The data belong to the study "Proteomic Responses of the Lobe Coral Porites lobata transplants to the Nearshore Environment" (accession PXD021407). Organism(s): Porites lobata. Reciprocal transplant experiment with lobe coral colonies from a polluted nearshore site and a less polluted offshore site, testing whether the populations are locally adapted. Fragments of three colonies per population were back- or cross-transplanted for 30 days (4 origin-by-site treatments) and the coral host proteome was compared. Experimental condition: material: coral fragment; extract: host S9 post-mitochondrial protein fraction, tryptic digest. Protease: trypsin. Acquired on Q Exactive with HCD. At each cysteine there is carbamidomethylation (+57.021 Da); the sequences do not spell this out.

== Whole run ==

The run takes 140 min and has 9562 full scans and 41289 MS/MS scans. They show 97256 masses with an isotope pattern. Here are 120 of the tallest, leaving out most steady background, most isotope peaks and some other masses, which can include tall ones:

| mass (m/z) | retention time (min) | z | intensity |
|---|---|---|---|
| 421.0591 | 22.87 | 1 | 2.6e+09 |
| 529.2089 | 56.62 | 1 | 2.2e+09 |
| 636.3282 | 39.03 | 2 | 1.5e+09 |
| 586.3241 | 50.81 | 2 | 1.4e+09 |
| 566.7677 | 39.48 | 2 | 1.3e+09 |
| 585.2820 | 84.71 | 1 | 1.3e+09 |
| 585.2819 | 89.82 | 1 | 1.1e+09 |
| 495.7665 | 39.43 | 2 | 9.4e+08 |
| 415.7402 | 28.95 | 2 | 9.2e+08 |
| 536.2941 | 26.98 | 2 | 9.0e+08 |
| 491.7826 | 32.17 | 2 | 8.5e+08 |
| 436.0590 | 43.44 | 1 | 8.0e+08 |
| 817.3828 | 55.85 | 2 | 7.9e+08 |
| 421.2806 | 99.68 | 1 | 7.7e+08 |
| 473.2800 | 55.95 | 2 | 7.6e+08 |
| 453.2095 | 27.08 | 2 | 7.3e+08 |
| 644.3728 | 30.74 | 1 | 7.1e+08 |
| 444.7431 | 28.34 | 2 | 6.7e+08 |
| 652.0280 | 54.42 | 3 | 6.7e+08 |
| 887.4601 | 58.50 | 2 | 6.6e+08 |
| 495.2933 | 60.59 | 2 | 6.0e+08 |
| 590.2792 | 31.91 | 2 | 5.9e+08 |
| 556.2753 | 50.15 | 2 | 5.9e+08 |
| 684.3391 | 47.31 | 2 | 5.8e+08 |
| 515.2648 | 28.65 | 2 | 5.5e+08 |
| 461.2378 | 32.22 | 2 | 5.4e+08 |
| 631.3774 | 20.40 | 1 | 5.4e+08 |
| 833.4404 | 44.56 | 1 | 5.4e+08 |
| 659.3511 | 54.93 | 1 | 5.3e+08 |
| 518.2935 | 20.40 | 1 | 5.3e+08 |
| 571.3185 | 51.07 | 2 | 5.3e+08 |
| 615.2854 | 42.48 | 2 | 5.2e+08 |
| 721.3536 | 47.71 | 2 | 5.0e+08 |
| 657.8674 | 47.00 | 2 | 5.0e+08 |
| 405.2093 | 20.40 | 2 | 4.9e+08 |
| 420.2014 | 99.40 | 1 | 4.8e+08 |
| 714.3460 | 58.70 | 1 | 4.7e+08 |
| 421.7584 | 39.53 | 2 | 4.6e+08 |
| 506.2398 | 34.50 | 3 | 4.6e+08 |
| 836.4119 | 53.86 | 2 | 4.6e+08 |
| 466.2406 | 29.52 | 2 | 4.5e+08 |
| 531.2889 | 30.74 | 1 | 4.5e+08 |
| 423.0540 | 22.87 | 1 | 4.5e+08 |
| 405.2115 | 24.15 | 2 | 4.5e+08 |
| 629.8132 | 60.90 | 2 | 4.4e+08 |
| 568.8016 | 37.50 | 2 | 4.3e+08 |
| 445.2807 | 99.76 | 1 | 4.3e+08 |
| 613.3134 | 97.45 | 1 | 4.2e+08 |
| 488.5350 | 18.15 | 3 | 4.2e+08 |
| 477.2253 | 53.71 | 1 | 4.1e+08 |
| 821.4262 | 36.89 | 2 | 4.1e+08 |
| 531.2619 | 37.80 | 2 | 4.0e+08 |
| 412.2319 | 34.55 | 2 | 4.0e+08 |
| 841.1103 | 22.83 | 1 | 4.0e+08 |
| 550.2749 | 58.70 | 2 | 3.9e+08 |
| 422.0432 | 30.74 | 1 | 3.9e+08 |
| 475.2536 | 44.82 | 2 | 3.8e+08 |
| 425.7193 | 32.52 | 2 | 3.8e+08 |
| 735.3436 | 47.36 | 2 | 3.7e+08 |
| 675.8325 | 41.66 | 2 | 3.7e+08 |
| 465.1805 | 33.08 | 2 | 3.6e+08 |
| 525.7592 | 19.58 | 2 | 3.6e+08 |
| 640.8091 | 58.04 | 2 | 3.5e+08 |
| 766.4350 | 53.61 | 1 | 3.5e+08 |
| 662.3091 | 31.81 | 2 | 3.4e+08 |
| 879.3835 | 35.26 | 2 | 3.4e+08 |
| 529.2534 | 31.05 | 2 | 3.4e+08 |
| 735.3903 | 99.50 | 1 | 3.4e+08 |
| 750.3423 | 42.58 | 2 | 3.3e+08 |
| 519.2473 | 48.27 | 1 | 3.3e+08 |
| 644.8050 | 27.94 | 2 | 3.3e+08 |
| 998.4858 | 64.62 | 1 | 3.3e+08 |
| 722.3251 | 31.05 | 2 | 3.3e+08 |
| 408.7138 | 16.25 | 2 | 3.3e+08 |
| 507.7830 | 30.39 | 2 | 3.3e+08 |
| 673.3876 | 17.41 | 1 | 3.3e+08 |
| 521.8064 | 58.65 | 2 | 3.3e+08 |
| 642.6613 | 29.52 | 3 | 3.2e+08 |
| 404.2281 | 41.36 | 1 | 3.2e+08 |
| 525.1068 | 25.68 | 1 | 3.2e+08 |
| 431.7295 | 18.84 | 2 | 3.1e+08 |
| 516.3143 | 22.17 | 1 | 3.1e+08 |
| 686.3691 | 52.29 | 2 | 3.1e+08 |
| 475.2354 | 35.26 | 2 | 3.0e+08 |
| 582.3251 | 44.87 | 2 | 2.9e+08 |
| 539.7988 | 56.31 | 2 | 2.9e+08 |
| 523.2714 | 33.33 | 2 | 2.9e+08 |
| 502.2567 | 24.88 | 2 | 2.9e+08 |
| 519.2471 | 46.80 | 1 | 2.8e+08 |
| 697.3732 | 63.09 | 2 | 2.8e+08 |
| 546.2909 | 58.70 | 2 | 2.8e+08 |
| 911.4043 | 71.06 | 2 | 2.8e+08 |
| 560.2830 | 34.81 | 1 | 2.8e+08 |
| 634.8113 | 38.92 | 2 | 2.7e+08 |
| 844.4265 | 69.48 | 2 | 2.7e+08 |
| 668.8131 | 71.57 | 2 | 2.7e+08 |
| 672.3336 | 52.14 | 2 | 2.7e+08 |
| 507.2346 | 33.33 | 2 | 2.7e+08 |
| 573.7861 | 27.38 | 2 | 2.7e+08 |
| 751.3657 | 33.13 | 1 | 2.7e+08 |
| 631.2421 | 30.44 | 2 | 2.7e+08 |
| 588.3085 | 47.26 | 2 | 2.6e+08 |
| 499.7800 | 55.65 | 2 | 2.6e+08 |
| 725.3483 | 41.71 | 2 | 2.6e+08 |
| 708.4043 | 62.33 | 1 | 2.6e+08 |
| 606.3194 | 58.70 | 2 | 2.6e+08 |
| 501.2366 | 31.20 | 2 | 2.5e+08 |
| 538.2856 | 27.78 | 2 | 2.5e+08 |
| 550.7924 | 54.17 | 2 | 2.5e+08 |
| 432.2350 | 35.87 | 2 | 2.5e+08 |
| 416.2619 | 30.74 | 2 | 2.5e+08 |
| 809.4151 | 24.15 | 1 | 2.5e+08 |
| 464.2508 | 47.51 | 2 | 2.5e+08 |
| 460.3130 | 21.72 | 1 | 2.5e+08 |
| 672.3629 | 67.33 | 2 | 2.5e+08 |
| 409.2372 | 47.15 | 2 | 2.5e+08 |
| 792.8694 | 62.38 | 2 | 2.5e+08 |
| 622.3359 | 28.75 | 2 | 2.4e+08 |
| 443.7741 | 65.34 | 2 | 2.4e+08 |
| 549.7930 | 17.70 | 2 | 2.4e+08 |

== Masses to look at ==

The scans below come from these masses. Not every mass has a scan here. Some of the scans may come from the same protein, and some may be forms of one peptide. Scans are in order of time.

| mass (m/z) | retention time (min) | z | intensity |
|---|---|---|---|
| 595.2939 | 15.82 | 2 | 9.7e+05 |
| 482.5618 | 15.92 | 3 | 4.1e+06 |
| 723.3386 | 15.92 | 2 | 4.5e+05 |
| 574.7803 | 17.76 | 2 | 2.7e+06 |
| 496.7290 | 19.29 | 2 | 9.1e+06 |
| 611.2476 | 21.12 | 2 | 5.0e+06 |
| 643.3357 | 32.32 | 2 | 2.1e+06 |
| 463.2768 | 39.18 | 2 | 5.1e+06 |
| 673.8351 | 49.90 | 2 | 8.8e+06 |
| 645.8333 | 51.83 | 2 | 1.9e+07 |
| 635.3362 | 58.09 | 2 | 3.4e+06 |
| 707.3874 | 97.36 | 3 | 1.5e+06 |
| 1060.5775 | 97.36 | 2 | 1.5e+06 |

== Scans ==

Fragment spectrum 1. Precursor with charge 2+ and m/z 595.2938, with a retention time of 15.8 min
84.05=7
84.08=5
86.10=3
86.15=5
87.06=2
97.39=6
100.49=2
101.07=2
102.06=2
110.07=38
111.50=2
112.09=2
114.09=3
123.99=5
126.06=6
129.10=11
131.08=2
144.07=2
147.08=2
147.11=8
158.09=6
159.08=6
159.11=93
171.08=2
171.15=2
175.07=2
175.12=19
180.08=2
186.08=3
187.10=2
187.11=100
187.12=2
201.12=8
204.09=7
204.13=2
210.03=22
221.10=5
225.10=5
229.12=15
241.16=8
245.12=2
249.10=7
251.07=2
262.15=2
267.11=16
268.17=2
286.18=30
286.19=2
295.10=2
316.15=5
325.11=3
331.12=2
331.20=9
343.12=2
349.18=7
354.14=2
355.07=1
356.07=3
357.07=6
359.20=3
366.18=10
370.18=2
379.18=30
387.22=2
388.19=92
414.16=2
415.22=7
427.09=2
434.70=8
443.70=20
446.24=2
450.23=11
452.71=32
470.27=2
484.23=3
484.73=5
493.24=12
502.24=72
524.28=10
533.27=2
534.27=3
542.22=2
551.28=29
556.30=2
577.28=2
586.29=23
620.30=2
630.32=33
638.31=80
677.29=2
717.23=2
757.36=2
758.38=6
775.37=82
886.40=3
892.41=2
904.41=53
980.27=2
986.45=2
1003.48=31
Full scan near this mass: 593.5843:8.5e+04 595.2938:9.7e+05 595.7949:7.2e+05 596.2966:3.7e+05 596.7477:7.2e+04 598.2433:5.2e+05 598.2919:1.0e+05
Peptide call: SVVEHSTTSSR
Estimated probability: 99%
From: Uncharacterized protein (PLOB_00011335, A0ABN8NC29)
What each peak is: {"imm E-18": 84.05, "imm E": 102.06, "imm H": 110.07, "imm R-17": 112.09, "int SS-28": 147.08, "y1-17": 158.09, "a2": 159.11, "int SS": 175.07, "y1": 175.12, "b2": 187.11, "int VE-28": 201.12, "int HS": 225.10, "int VE": 229.12, "y2-17": 245.12, "int EH-18": 249.10, "y2": 262.15, "int EH": 267.11, "b3-18": 268.17, "b3": 286.18, "y3": 349.18, "int EHS": 354.14, "int VEH": 366.18, "y7-18(2+)": 379.18, "a4": 387.22, "y7(2+)": 388.19, "b4": 415.22, "y8-18(2+)": 443.70, "y4": 450.23, "y8(2+)": 452.71, "y9-18(2+)": 493.24, "y9(2+)": 502.24, "y5-18": 533.27, "b5-18": 534.27, "y5": 551.28, "prec-18(2+)": 586.29, "y6-18": 620.30, "y6": 638.31, "y7-18": 757.36, "y7": 775.37, "y8-18": 886.40, "y8": 904.41, "y9-17": 986.45, "y9": 1003.48}

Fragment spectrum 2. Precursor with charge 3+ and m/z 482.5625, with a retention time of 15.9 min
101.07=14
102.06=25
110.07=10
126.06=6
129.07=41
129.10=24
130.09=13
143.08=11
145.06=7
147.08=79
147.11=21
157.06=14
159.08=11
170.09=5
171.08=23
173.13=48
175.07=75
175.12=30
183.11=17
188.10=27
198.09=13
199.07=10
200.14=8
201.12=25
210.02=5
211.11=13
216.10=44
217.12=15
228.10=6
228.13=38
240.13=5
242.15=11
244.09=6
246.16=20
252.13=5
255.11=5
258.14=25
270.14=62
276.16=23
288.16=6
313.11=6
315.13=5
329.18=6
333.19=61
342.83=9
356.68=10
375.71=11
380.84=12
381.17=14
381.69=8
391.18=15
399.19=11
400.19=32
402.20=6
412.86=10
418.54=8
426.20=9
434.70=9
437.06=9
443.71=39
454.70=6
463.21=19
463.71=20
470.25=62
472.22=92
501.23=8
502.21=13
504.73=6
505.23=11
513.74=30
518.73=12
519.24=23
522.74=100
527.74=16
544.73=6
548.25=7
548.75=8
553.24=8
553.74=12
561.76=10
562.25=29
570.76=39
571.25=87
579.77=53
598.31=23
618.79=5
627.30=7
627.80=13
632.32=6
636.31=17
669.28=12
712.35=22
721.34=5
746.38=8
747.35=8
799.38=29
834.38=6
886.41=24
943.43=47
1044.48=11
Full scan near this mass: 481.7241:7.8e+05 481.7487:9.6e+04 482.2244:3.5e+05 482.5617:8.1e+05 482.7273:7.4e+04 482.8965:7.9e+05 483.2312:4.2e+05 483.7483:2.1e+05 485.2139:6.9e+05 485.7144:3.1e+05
Peptide call: SSLNTGSSNQHSAR
Estimated probability: 99%
From: Eukaryotic translation initiation factor 4 gamma 2 (PLOB_00026859, A0ABN8NS18)
What each peak is: {"imm Q": 101.07, "imm H": 110.07, "int GS": 145.06, "a2": 147.08, "b2-18": 157.06, "int TG": 159.08, "int SL-28": 173.13, "b2": 175.07, "y1": 175.12, "int SL-18": 183.11, "int NT-28": 188.10, "int NT-18": 198.09, "int LN-28": 200.14, "int SL": 201.12, "int NT": 216.10, "int LN": 228.13, "y2": 246.16, "b3-18": 270.14, "b3": 288.16, "int LNT": 329.18, "y3": 333.19, "y6(2+)": 356.68, "y7(2+)": 400.19, "b4": 402.20, "y8-18(2+)": 434.70, "y8(2+)": 443.71, "y9-18(2+)": 463.21, "y9-17(2+)": 463.71, "y4": 470.25, "y9(2+)": 472.22, "y10-18(2+)": 513.74, "y10(2+)": 522.74, "b11-18(2+)": 548.25, "b11-18(2+) 13C": 548.75, "y11-18(2+)": 570.76, "y11-17(2+)": 571.25, "y11(2+)": 579.77, "y5": 598.31, "y12-18(2+)": 627.30, "y12-17(2+)": 627.80, "y12(2+)": 636.31, "y6": 712.35, "y7": 799.38, "y8": 886.41, "y9": 943.43, "y10": 1044.48}

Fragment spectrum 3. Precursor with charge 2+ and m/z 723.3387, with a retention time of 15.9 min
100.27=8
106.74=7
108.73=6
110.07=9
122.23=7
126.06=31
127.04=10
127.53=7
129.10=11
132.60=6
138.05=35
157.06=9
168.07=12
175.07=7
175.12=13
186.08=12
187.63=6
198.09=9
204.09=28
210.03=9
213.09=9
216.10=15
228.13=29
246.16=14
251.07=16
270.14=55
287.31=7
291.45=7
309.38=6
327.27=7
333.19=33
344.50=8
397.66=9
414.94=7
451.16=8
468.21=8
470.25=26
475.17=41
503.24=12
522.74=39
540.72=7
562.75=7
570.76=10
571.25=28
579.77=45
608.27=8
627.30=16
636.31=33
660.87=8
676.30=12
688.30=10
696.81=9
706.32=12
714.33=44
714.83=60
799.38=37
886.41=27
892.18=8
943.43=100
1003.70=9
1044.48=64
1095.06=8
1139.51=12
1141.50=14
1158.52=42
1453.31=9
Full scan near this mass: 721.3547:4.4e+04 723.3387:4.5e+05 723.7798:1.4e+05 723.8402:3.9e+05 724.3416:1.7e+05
Same neutral mass as scan 2, in a different charge state and at about the same time. Recurring here: scan 2's y4, y7, y8, y9, y10, y10(2+), y11(2+) and y12(2+).
Peptide call: SSLNTGSSNQHSAR
Estimated probability: 99%
From: Eukaryotic translation initiation factor 4 gamma 2 (PLOB_00026859, A0ABN8NS18)
What each peak is: {"imm H": 110.07, "b2-18": 157.06, "b2": 175.07, "y1": 175.12, "int NT-18": 198.09, "int NT": 216.10, "int LN": 228.13, "y2": 246.16, "b3-18": 270.14, "y3": 333.19, "y4": 470.25, "b5": 503.24, "y10(2+)": 522.74, "y11-18(2+)": 570.76, "y11-17(2+)": 571.25, "y11(2+)": 579.77, "y12-18(2+)": 627.30, "y12(2+)": 636.31, "prec-18(2+)": 714.33, "prec-17(2+)": 714.83, "y7": 799.38, "y8": 886.41, "y9": 943.43, "y10": 1044.48, "y11-17": 1141.50, "y11": 1158.52}

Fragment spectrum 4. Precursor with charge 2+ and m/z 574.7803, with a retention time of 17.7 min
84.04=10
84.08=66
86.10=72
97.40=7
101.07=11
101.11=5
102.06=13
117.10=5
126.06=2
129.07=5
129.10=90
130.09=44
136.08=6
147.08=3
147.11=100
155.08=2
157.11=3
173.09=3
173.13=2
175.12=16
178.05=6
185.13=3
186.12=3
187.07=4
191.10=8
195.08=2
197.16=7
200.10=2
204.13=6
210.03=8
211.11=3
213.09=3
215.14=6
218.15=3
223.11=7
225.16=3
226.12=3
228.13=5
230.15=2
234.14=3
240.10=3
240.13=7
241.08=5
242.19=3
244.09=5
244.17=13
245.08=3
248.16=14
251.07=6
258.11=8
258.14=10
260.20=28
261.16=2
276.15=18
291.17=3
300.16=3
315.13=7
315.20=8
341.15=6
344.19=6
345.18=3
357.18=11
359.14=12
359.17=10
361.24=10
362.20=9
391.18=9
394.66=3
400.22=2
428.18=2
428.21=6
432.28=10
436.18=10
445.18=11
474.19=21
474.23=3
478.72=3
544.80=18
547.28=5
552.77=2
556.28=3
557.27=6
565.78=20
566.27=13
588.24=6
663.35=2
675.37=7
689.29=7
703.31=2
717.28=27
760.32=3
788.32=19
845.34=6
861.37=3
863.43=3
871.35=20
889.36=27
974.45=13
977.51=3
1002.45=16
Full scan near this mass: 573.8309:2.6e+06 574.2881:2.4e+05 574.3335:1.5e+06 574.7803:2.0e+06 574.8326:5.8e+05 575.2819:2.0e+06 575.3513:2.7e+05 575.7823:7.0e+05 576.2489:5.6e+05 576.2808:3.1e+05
Peptide call: RSDDNEATLK
Estimated probability: 99%
From: Adenylate kinase (PLOB_00030703, A0ABN8RZE4)
What each peak is: {"imm E-18": 84.04, "imm K-17": 84.08, "imm L/I": 86.10, "imm K": 101.11, "imm E": 102.06, "y1-18": 129.10, "y1-17": 130.09, "y1": 147.11, "int AT-18": 155.08, "int AT": 173.09, "int TL": 215.14, "y2-18": 242.19, "int NE": 244.09, "y2": 260.20, "int NEA": 315.13, "b6(2+)": 359.14, "b3": 359.17, "y3": 361.24, "b7(2+)": 394.66, "y4": 432.28, "b8-18(2+)": 436.18, "b8(2+)": 445.18, "b4": 474.19, "prec-18(2+)": 565.78, "prec-17(2+)": 566.27, "b5": 588.24, "y6": 675.37, "a6": 689.29, "b6": 717.28, "a7": 760.32, "b7": 788.32, "a8": 861.37, "b8-18": 871.35, "b8": 889.36, "a9": 974.45, "b9": 1002.45}

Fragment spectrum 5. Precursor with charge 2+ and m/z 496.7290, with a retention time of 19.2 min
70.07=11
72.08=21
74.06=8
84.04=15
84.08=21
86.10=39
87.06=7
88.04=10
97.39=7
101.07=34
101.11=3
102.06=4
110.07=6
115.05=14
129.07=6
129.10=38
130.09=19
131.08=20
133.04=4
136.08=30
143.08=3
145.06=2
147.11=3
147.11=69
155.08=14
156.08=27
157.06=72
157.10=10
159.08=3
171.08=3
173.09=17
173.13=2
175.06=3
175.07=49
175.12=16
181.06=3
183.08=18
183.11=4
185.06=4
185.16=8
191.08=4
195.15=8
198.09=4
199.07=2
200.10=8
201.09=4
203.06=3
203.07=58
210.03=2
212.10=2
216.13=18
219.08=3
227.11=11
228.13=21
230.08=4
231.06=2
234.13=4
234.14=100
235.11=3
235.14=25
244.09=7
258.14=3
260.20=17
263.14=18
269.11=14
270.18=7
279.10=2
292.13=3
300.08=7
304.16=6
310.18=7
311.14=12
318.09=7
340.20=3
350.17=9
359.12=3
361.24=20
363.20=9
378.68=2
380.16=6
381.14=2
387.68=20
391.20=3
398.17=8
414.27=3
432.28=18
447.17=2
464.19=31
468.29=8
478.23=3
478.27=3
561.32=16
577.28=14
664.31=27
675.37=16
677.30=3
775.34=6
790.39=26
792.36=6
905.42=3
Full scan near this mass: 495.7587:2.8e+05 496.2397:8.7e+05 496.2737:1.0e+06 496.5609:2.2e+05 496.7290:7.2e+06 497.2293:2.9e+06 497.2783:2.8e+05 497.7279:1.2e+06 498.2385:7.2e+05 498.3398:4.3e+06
Relative to scan 4, this peptide measures about 156.10 Da lighter. Shared peaks include that scan's y1, y2, y3, y4 and y6. Moved by the same mass: that scan's b3 to 203.07 (b2 here), b4 to 318.09 (b3 here).
Peptide call: SDDNEATLK
Estimated probability: 99%
From: Adenylate kinase (PLOB_00030703, A0ABN8RZE4)
What each peak is: {"imm T": 74.06, "imm E-18": 84.04, "imm K-17": 84.08, "imm L/I": 86.10, "imm N": 87.06, "imm D": 88.04, "imm K": 101.11, "imm E": 102.06, "y1-18": 129.10, "y1-17": 130.09, "y1": 147.11, "a2": 175.07, "b2-18": 185.06, "b2": 203.07, "y2": 260.20, "b3-18": 300.08, "b3": 318.09, "int DNE": 359.12, "y3": 361.24, "y4-18": 414.27, "y4": 432.28, "y5": 561.32, "y6": 675.37, "y7": 790.39, "y8": 905.42}

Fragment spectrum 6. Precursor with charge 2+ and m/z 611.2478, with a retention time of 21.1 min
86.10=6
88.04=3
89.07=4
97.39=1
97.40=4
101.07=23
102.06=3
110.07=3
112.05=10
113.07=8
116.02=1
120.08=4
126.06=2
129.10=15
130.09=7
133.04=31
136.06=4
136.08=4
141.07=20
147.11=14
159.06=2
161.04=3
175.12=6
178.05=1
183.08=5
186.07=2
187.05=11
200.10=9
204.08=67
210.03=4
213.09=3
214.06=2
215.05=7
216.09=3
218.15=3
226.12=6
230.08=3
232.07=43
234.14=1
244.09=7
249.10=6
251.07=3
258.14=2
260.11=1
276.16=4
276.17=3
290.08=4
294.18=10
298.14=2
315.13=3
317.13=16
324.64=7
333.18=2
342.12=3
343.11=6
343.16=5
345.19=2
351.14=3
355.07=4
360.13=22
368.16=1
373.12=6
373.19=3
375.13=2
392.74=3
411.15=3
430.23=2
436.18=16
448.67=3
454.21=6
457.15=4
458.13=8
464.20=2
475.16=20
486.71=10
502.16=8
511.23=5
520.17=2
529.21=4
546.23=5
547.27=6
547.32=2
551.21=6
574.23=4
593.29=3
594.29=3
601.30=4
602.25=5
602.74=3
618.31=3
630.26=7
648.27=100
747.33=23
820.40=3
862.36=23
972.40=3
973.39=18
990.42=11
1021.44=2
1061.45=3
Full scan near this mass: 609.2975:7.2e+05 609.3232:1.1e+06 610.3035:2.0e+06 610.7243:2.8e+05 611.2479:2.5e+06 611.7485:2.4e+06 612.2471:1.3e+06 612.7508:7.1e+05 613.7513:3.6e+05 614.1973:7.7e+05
Peptide call: CAQDVPDCEK
Estimated probability: 99%
From: PSI domain-containing protein (PLOB_00022056, A0ABN8NLK4)
What each peak is: {"imm D": 88.04, "imm Q": 101.07, "imm E": 102.06, "y1-18": 129.10, "y1-17": 130.09, "a1": 133.04, "y1": 147.11, "int AQ": 200.10, "a2": 204.08, "int PD": 213.09, "b2-18": 214.06, "b2": 232.07, "int QD": 244.09, "y2-18": 258.14, "y2": 276.16, "int CE": 290.08, "int AQD": 315.13, "y5(2+)": 324.64, "b3-18": 342.12, "b3-17": 343.11, "int QDV": 343.16, "b3": 360.13, "int PDC": 373.12, "y3": 436.18, "b4-18": 457.15, "b4-17": 458.13, "b4": 475.16, "y8-18(2+)": 486.71, "int PDCE": 502.16, "a5": 546.23, "y4": 551.21, "b5": 574.23, "prec-18(2+)": 602.25, "y5-18": 630.26, "y5": 648.27, "y6": 747.33, "y7": 862.36, "y8-18": 972.40, "y8-17": 973.39, "y8": 990.42, "y9": 1061.45}

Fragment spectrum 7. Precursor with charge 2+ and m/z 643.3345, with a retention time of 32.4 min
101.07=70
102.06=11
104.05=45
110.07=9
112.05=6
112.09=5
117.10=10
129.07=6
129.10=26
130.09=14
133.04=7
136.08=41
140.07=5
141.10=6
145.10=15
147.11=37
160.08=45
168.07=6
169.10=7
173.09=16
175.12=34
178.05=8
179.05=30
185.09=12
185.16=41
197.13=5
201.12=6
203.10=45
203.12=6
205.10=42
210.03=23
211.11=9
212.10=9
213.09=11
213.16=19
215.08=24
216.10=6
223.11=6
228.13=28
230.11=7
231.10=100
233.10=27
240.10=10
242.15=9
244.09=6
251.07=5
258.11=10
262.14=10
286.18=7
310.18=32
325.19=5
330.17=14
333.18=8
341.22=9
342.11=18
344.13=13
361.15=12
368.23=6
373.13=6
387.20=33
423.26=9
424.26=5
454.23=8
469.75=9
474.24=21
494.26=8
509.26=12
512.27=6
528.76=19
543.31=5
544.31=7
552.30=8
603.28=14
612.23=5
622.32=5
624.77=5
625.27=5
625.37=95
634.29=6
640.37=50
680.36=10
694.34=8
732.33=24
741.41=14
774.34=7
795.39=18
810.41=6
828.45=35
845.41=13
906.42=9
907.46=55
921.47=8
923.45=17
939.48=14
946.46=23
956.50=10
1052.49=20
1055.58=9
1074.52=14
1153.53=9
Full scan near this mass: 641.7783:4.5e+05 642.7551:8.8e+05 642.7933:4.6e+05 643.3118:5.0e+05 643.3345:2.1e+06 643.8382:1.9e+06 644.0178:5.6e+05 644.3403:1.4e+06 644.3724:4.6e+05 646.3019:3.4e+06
Peptide call: TEVQSTPPLADK
Estimated probability: 99%
From: Uncharacterized protein (PLOB_00011335, A0ABN8NC29)
What each peak is: {"imm Q": 101.07, "imm E": 102.06, "y1-18": 129.10, "y1-17": 130.09, "y1": 147.11, "a2": 203.10, "b2-18": 213.09, "b2": 231.10, "y2": 262.14, "b3": 330.17, "y3": 333.18, "y9-18(2+)": 469.75, "int PPLAD": 494.26, "y5": 543.31, "y6": 640.37, "y7": 741.41, "y8": 828.45, "y9-17": 939.48, "y9": 956.50, "y10": 1055.58}

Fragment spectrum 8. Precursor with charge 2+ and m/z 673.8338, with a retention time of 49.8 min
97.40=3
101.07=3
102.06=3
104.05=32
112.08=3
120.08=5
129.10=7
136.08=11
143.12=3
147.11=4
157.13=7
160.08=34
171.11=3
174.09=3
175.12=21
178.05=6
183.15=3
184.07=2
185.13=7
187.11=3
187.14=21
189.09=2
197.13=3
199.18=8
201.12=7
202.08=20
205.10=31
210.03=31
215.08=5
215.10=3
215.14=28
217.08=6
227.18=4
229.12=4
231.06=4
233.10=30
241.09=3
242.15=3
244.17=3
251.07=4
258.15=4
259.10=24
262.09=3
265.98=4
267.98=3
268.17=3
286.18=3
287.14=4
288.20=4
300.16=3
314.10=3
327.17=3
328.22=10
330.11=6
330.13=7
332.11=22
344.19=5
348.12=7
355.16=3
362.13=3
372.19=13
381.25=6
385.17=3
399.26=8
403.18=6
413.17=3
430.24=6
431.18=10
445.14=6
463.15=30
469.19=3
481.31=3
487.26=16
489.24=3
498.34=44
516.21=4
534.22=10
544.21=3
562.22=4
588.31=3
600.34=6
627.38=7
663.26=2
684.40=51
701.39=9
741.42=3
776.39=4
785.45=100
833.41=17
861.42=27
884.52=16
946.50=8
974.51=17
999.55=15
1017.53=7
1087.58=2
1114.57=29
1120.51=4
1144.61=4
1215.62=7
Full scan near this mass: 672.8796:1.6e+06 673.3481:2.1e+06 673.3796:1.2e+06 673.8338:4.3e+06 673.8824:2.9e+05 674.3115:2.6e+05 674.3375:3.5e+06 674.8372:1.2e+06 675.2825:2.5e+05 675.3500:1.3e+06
Peptide call: MTDDVTGEPLIR
Estimated probability: 99%
From: Adenylate kinase (PLOB_00030703, A0ABN8RZE4)
What each peak is: {"imm E": 102.06, "imm M": 104.05, "y1": 175.12, "int DV-28": 187.11, "int TD-28": 189.09, "int LI-28": 199.18, "int VT": 201.12, "a2": 205.10, "b2-18": 215.08, "int DV": 215.10, "int TD": 217.08, "int LI": 227.18, "int DD": 231.06, "b2": 233.10, "int VTG": 258.15, "y2": 288.20, "int TDD-18": 314.10, "b3-18": 330.11, "int DDV": 330.13, "int TDD": 332.11, "b3": 348.12, "int TGEP": 385.17, "int TDDV": 431.18, "b4-18": 445.14, "b4": 463.15, "y4-17": 481.31, "y4": 498.34, "a5": 534.22, "b5-18": 544.21, "b5": 562.22, "y5": 627.38, "b6": 663.26, "y6": 684.40, "y7": 785.45, "y8": 884.52, "y9": 999.55, "y10": 1114.57, "y11": 1215.62}

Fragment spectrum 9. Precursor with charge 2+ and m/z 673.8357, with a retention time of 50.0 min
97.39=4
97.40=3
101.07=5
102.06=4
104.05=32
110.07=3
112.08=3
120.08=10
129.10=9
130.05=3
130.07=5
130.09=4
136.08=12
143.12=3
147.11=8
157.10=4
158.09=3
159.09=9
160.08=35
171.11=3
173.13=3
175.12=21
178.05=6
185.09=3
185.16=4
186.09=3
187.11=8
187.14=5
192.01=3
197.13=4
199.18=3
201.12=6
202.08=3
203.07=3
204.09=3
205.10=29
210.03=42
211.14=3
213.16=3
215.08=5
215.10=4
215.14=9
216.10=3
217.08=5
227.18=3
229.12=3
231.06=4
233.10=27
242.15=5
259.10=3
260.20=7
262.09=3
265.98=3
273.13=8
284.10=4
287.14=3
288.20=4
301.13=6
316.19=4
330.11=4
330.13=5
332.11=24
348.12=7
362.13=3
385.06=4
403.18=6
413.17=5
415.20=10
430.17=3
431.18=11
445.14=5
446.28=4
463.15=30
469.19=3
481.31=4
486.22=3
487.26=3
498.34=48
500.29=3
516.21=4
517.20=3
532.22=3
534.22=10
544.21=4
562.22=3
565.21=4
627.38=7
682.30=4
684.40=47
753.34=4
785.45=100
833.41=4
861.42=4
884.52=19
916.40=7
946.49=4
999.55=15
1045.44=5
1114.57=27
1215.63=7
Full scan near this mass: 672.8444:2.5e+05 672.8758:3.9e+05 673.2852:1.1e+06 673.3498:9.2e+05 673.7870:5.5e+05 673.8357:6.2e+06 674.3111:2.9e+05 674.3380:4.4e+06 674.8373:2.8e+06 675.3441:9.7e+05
Same precursor as scan 8 and at about the same time. Shared peaks include that scan's y4, y5, y6, y7, y8, y9, y10 and y11.
Peptide call: MTDDVTGEPLIR
Estimated probability: 99%
From: Adenylate kinase (PLOB_00030703, A0ABN8RZE4)
What each peak is: {"imm E": 102.06, "imm M": 104.05, "y1-17": 158.09, "int VT-28": 173.13, "y1": 175.12, "int DV-28": 187.11, "int LI-28": 199.18, "int VT": 201.12, "int DD-28": 203.07, "a2": 205.10, "int PL": 211.14, "b2-18": 215.08, "int DV": 215.10, "int TD": 217.08, "int LI": 227.18, "int DD": 231.06, "b2": 233.10, "y2": 288.20, "b3-18": 330.11, "int DDV": 330.13, "int TDD": 332.11, "b3": 348.12, "int TDDV": 431.18, "b4-18": 445.14, "b4": 463.15, "y4-17": 481.31, "y4": 498.34, "a5": 534.22, "b5-18": 544.21, "b5": 562.22, "y5": 627.38, "y6": 684.40, "y7": 785.45, "y8": 884.52, "y9": 999.55, "y10": 1114.57, "y11": 1215.63}

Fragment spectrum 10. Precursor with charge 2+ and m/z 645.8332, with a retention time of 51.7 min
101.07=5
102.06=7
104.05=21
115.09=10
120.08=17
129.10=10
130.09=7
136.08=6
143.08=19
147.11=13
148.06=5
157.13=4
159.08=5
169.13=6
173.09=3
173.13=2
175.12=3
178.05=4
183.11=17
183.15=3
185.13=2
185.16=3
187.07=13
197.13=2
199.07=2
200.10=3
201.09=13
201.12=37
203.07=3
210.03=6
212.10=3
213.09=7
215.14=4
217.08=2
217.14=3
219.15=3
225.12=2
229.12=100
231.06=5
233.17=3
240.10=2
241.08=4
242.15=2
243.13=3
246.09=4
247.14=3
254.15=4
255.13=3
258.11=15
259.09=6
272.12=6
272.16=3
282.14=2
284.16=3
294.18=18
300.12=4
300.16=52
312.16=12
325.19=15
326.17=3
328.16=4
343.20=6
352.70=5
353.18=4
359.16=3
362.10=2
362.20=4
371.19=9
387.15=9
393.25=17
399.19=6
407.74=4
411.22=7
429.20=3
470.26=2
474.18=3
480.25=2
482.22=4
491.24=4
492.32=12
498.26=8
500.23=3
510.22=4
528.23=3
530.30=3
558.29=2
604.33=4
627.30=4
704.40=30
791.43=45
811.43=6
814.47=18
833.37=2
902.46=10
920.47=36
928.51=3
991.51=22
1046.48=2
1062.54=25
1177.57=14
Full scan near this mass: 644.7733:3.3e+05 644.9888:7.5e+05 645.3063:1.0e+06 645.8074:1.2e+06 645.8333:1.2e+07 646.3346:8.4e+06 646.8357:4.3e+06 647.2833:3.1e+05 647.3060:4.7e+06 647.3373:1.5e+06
Peptide call: IDAAESPDVVFK
Estimated probability: 99%
From: Adenylate kinase (PLOB_00030703, A0ABN8RZE4)
What each peak is: {"imm E": 102.06, "int AA-28": 115.09, "imm F": 120.08, "y1-18": 129.10, "y1-17": 130.09, "int AA": 143.08, "y1": 147.11, "int DA-28": 159.08, "int AE-28": 173.09, "int DA": 187.07, "int ES-18": 199.07, "int AE": 201.09, "a2": 201.12, "int PD": 213.09, "int ES": 217.08, "int VF-28": 219.15, "b2": 229.12, "int VF": 247.14, "int DAA": 258.11, "int AAE": 272.12, "a3": 272.16, "b3-18": 282.14, "y2": 294.18, "int SPD": 300.12, "b3": 300.16, "int PDV": 312.16, "a4": 343.20, "y6(2+)": 352.70, "b4-18": 353.18, "int AAES": 359.16, "b4": 371.19, "int DAAE": 387.15, "y3": 393.25, "int SPDV": 399.19, "int PDVV": 411.22, "b5-18": 482.22, "y4": 492.32, "b5": 500.23, "int PDVVF": 558.29, "y6": 704.40, "y7": 791.43, "y8-18": 902.46, "y8": 920.47, "y9": 991.51, "y10": 1062.54, "y11": 1177.57}

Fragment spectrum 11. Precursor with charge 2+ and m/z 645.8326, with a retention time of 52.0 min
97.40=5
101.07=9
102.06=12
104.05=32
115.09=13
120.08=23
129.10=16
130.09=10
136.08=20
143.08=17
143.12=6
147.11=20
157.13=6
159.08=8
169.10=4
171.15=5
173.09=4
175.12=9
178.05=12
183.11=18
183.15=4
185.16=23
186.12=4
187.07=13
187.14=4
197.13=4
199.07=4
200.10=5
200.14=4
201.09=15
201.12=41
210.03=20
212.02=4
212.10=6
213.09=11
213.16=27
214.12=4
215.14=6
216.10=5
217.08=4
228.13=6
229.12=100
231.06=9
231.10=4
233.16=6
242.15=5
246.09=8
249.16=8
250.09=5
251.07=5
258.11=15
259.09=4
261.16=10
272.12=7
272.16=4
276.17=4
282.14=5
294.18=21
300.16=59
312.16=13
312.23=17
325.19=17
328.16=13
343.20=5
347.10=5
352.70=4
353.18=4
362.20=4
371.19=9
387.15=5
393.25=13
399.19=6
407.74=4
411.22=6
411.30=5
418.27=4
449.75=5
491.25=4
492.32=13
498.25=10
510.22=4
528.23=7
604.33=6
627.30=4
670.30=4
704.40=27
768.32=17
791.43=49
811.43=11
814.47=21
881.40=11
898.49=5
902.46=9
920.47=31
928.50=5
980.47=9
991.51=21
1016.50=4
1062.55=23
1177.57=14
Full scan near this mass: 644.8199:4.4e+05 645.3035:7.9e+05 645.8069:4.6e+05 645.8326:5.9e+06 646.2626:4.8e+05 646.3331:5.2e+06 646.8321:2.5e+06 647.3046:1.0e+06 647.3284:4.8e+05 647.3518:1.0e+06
Same precursor as scan 10 and at about the same time. Shared peaks include that scan's y4, y6, y6(2+), y7, y8, y9, y10 and y11.
Peptide call: IDAAESPDVVFK
Estimated probability: 99%
From: Adenylate kinase (PLOB_00030703, A0ABN8RZE4)
What each peak is: {"imm E": 102.06, "int AA-28": 115.09, "imm F": 120.08, "y1-18": 129.10, "y1-17": 130.09, "int AA": 143.08, "y1": 147.11, "int DA-28": 159.08, "int AE-28": 173.09, "int DA": 187.07, "int ES-18": 199.07, "int AE": 201.09, "a2": 201.12, "int PD": 213.09, "int ES": 217.08, "b2": 229.12, "int DAA": 258.11, "int AAE": 272.12, "a3": 272.16, "y2-18": 276.17, "b3-18": 282.14, "y2": 294.18, "b3": 300.16, "int PDV": 312.16, "a4": 343.20, "y6(2+)": 352.70, "b4-18": 353.18, "b4": 371.19, "int DAAE": 387.15, "y3": 393.25, "int SPDV": 399.19, "int PDVV": 411.22, "y4": 492.32, "y6": 704.40, "y7": 791.43, "y8-18": 902.46, "y8": 920.47, "y9": 991.51, "y10": 1062.55, "y11": 1177.57}

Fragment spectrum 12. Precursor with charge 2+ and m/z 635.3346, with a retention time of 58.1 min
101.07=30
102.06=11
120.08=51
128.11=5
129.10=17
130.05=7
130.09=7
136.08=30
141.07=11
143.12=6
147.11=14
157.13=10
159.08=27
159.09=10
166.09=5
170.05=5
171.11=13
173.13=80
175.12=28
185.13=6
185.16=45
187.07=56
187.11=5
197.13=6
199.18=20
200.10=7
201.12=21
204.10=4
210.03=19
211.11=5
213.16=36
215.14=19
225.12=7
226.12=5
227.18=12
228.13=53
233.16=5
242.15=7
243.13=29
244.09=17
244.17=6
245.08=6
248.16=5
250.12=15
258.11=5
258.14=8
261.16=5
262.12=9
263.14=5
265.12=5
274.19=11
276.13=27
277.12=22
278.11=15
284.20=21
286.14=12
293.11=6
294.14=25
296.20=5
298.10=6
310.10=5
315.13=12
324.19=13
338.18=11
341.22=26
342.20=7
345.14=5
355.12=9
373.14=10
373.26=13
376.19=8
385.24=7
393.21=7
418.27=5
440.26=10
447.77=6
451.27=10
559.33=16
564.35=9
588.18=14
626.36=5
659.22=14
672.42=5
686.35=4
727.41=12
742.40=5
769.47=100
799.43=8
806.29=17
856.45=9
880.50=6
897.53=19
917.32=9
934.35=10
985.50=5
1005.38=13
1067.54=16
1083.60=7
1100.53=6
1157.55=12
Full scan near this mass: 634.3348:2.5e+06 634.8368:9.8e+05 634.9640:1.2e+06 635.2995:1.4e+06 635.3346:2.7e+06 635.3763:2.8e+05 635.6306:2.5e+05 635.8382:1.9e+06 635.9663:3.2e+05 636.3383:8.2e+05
Peptide call: GEGEQPIWVVR
Estimated probability: 99%
From: Uncharacterized protein (PLOB_00011335, A0ABN8NC29)
What each peak is: {"imm Q": 101.07, "imm E": 102.06, "a2": 159.08, "imm W": 159.09, "y1": 175.12, "b2": 187.07, "b3": 244.09, "y2": 274.19, "int GEQ": 315.13, "a4": 345.14, "b4-18": 355.12, "b4": 373.14, "y3": 373.26, "y6(2+)": 385.24, "y4": 559.33, "y5": 672.42, "y6": 769.47, "y7-17": 880.50, "y7": 897.53, "y9": 1083.60}

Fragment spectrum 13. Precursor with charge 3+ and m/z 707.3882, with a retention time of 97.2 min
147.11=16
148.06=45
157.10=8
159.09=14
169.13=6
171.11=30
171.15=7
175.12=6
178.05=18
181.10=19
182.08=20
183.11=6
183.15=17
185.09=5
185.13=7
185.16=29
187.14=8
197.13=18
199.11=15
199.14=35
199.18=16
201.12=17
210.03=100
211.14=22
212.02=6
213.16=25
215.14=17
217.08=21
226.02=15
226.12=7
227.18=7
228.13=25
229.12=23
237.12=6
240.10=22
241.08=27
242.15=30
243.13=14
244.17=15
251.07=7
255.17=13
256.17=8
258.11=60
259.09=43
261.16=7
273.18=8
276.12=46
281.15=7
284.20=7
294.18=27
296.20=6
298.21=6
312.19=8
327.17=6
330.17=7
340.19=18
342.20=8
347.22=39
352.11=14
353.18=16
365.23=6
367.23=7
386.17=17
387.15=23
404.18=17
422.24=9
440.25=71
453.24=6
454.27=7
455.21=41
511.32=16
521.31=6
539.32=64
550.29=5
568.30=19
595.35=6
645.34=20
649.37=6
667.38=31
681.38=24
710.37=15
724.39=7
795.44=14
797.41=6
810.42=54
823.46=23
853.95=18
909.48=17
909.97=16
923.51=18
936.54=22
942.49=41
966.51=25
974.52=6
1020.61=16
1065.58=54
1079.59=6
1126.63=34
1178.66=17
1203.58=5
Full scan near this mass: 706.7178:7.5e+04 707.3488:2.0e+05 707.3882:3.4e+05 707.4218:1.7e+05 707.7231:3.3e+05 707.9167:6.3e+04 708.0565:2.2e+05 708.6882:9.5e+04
Peptide call: VGVPIEDLLEIPTLQVQQE
Estimated probability: 99%
From: Uncharacterized protein (PLOB_00011335, A0ABN8NC29)
What each peak is: {"y1": 148.06, "b2": 157.10, "b3": 256.17, "y2-18": 258.11, "y2-17": 259.09, "y2": 276.12, "int IPT-18": 294.18, "int IPT": 312.19, "int PIE": 340.19, "int DLL": 342.20, "int GVPI": 367.23, "y3-18": 386.17, "y3-17": 387.15, "y3": 404.18, "int PTLQ": 440.25, "int PIED": 455.21, "int PTLQV": 539.32, "int PIEDL": 568.30, "b6": 595.35, "int PTLQVQ": 667.38, "int PIEDLL": 681.38, "b7": 710.37, "b8": 823.46, "b9": 936.54, "y8": 942.49, "b10": 1065.58, "b11": 1178.66}

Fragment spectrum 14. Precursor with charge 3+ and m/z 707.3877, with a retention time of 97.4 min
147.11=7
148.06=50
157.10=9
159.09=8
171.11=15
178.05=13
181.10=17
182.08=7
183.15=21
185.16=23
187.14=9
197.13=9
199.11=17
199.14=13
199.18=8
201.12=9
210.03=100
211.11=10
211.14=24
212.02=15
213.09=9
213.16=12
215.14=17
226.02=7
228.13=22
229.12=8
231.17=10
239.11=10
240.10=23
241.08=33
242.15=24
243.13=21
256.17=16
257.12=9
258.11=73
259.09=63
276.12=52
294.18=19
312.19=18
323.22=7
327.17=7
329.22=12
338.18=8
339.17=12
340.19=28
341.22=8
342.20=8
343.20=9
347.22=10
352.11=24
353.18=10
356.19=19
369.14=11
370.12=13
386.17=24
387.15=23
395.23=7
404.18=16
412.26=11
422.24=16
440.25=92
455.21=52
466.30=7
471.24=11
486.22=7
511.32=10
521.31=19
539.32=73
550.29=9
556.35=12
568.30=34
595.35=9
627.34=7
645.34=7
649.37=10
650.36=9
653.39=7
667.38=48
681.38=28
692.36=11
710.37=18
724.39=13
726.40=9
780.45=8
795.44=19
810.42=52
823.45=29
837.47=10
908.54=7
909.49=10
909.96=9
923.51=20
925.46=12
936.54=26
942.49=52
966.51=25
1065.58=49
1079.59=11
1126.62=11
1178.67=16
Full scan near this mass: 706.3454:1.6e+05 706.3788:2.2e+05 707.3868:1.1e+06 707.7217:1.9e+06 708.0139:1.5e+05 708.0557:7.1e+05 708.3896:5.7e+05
Same precursor as scan 13 and at about the same time. Recurring here: scan 13's b8, b9, b10, b11, y1, y2, y3 and y8.
Peptide call: VGVPIEDLLEIPTLQVQQE
Estimated probability: 99%
From: Uncharacterized protein (PLOB_00011335, A0ABN8NC29)
What each peak is: {"y1": 148.06, "b2": 157.10, "b3": 256.17, "y2-18": 258.11, "y2-17": 259.09, "y2": 276.12, "int IPT-18": 294.18, "int IPT": 312.19, "int PIE": 340.19, "int LQV": 341.22, "int DLL": 342.20, "int TLQ": 343.20, "int QVQ": 356.19, "y3-18": 386.17, "y3-17": 387.15, "y3": 404.18, "int PTLQ": 440.25, "int PIED": 455.21, "b5": 466.30, "int IEDL": 471.24, "y4-17": 486.22, "int PTLQV": 539.32, "int PIEDL": 568.30, "b6": 595.35, "int PTLQVQ": 667.38, "int PIEDLL": 681.38, "b7-18": 692.36, "b7": 710.37, "b8": 823.45, "y8-17": 925.46, "b9": 936.54, "y8": 942.49, "b10": 1065.58, "b11": 1178.67}

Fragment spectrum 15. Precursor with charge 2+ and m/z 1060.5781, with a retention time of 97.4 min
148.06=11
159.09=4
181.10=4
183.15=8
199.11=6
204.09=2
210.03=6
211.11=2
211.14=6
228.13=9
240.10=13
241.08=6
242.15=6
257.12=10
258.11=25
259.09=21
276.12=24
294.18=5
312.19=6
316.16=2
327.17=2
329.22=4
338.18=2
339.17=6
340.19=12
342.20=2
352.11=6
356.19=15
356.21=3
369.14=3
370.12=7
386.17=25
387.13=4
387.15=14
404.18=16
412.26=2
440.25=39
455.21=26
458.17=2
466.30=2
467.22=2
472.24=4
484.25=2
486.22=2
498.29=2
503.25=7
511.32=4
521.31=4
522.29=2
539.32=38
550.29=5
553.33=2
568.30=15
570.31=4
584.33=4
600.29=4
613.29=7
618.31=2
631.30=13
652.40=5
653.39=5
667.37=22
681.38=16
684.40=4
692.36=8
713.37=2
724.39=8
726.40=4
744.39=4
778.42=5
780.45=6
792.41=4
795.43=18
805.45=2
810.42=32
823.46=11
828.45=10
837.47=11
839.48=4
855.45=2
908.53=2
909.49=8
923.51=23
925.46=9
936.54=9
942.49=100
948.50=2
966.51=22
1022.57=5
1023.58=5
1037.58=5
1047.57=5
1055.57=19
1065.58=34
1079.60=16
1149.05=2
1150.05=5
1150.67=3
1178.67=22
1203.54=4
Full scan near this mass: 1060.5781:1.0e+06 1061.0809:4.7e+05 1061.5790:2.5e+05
The same neutral mass as scan 14, at another charge and at about the same time. The peaks in common include scan 14's b8, b9, b10, b11, y1, y2, y3 and y8.
Peptide call: VGVPIEDLLEIPTLQVQQE
Estimated probability: 99%
From: Uncharacterized protein (PLOB_00011335, A0ABN8NC29)
What each peak is: {"y1": 148.06, "int PT-18": 181.10, "int PI-28": 183.15, "int PT": 199.11, "int PI": 211.14, "int QV": 228.13, "int LQ": 242.15, "int QQ": 257.12, "y2-18": 258.11, "y2-17": 259.09, "y2": 276.12, "int IPT-18": 294.18, "int IPT": 312.19, "int PIE": 340.19, "int DLL": 342.20, "int QVQ": 356.19, "y3-18": 386.17, "y3-17": 387.15, "y3": 404.18, "int PTLQ": 440.25, "int PIED": 455.21, "b5": 466.30, "int QVQQ": 484.25, "y4-17": 486.22, "y4": 503.25, "int PTLQV": 539.32, "int PIEDL": 568.30, "y5-18": 613.29, "y5": 631.30, "int PTLQVQ": 667.37, "int PIEDLL": 681.38, "b7-18": 692.36, "y6": 744.39, "b8-18": 805.45, "b8": 823.46, "y8-17": 925.46, "b9": 936.54, "y8": 942.49, "a10": 1037.58, "b10-18": 1047.57, "y9": 1055.57, "b10": 1065.58, "a11": 1150.67, "b11": 1178.67}

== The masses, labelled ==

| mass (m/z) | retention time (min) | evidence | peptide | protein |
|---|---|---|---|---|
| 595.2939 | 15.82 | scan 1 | SVVEHSTTSSR | Uncharacterized protein (A0ABN8NC29) |
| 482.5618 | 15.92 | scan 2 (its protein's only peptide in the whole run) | SSLNTGSSNQHSAR | Eukaryotic translation initiation factor 4 gamma 2 (A0ABN8NS18) (rests on one peptide) |
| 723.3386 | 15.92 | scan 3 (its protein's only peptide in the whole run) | SSLNTGSSNQHSAR | Eukaryotic translation initiation factor 4 gamma 2 (A0ABN8NS18) (rests on one peptide) |
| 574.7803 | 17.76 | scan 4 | RSDDNEATLK | Adenylate kinase (A0ABN8RZE4) |
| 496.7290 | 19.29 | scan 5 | SDDNEATLK | Adenylate kinase (A0ABN8RZE4) |
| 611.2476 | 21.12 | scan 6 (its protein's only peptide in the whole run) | CAQDVPDCEK | PSI domain-containing protein (A0ABN8NLK4) (rests on one peptide) |
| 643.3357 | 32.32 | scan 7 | TEVQSTPPLADK | Uncharacterized protein (A0ABN8NC29) |
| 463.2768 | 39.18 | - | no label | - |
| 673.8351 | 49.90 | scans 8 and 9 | MTDDVTGEPLIR | Adenylate kinase (A0ABN8RZE4) |
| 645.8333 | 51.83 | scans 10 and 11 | IDAAESPDVVFK | Adenylate kinase (A0ABN8RZE4) |
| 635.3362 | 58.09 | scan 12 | GEGEQPIWVVR | Uncharacterized protein (A0ABN8NC29) |
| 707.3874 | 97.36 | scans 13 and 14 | VGVPIEDLLEIPTLQVQQE | Uncharacterized protein (A0ABN8NC29) |
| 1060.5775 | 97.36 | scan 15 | VGVPIEDLLEIPTLQVQQE | Uncharacterized protein (A0ABN8NC29) |

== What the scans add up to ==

- Scans 1, 7, 12, 13, 14 and 15: 4 peptides of Uncharacterized protein (PLOB_00011335, A0ABN8NC29). These scans cover residues 262-283, 376-387 and 441-459 of its 494 residues.
- Scans 4, 5, 8, 9, 10 and 11: 4 peptides of Adenylate kinase (PLOB_00030703, A0ABN8RZE4). These scans cover residues 222-243 and 269-280 of its 298 residues.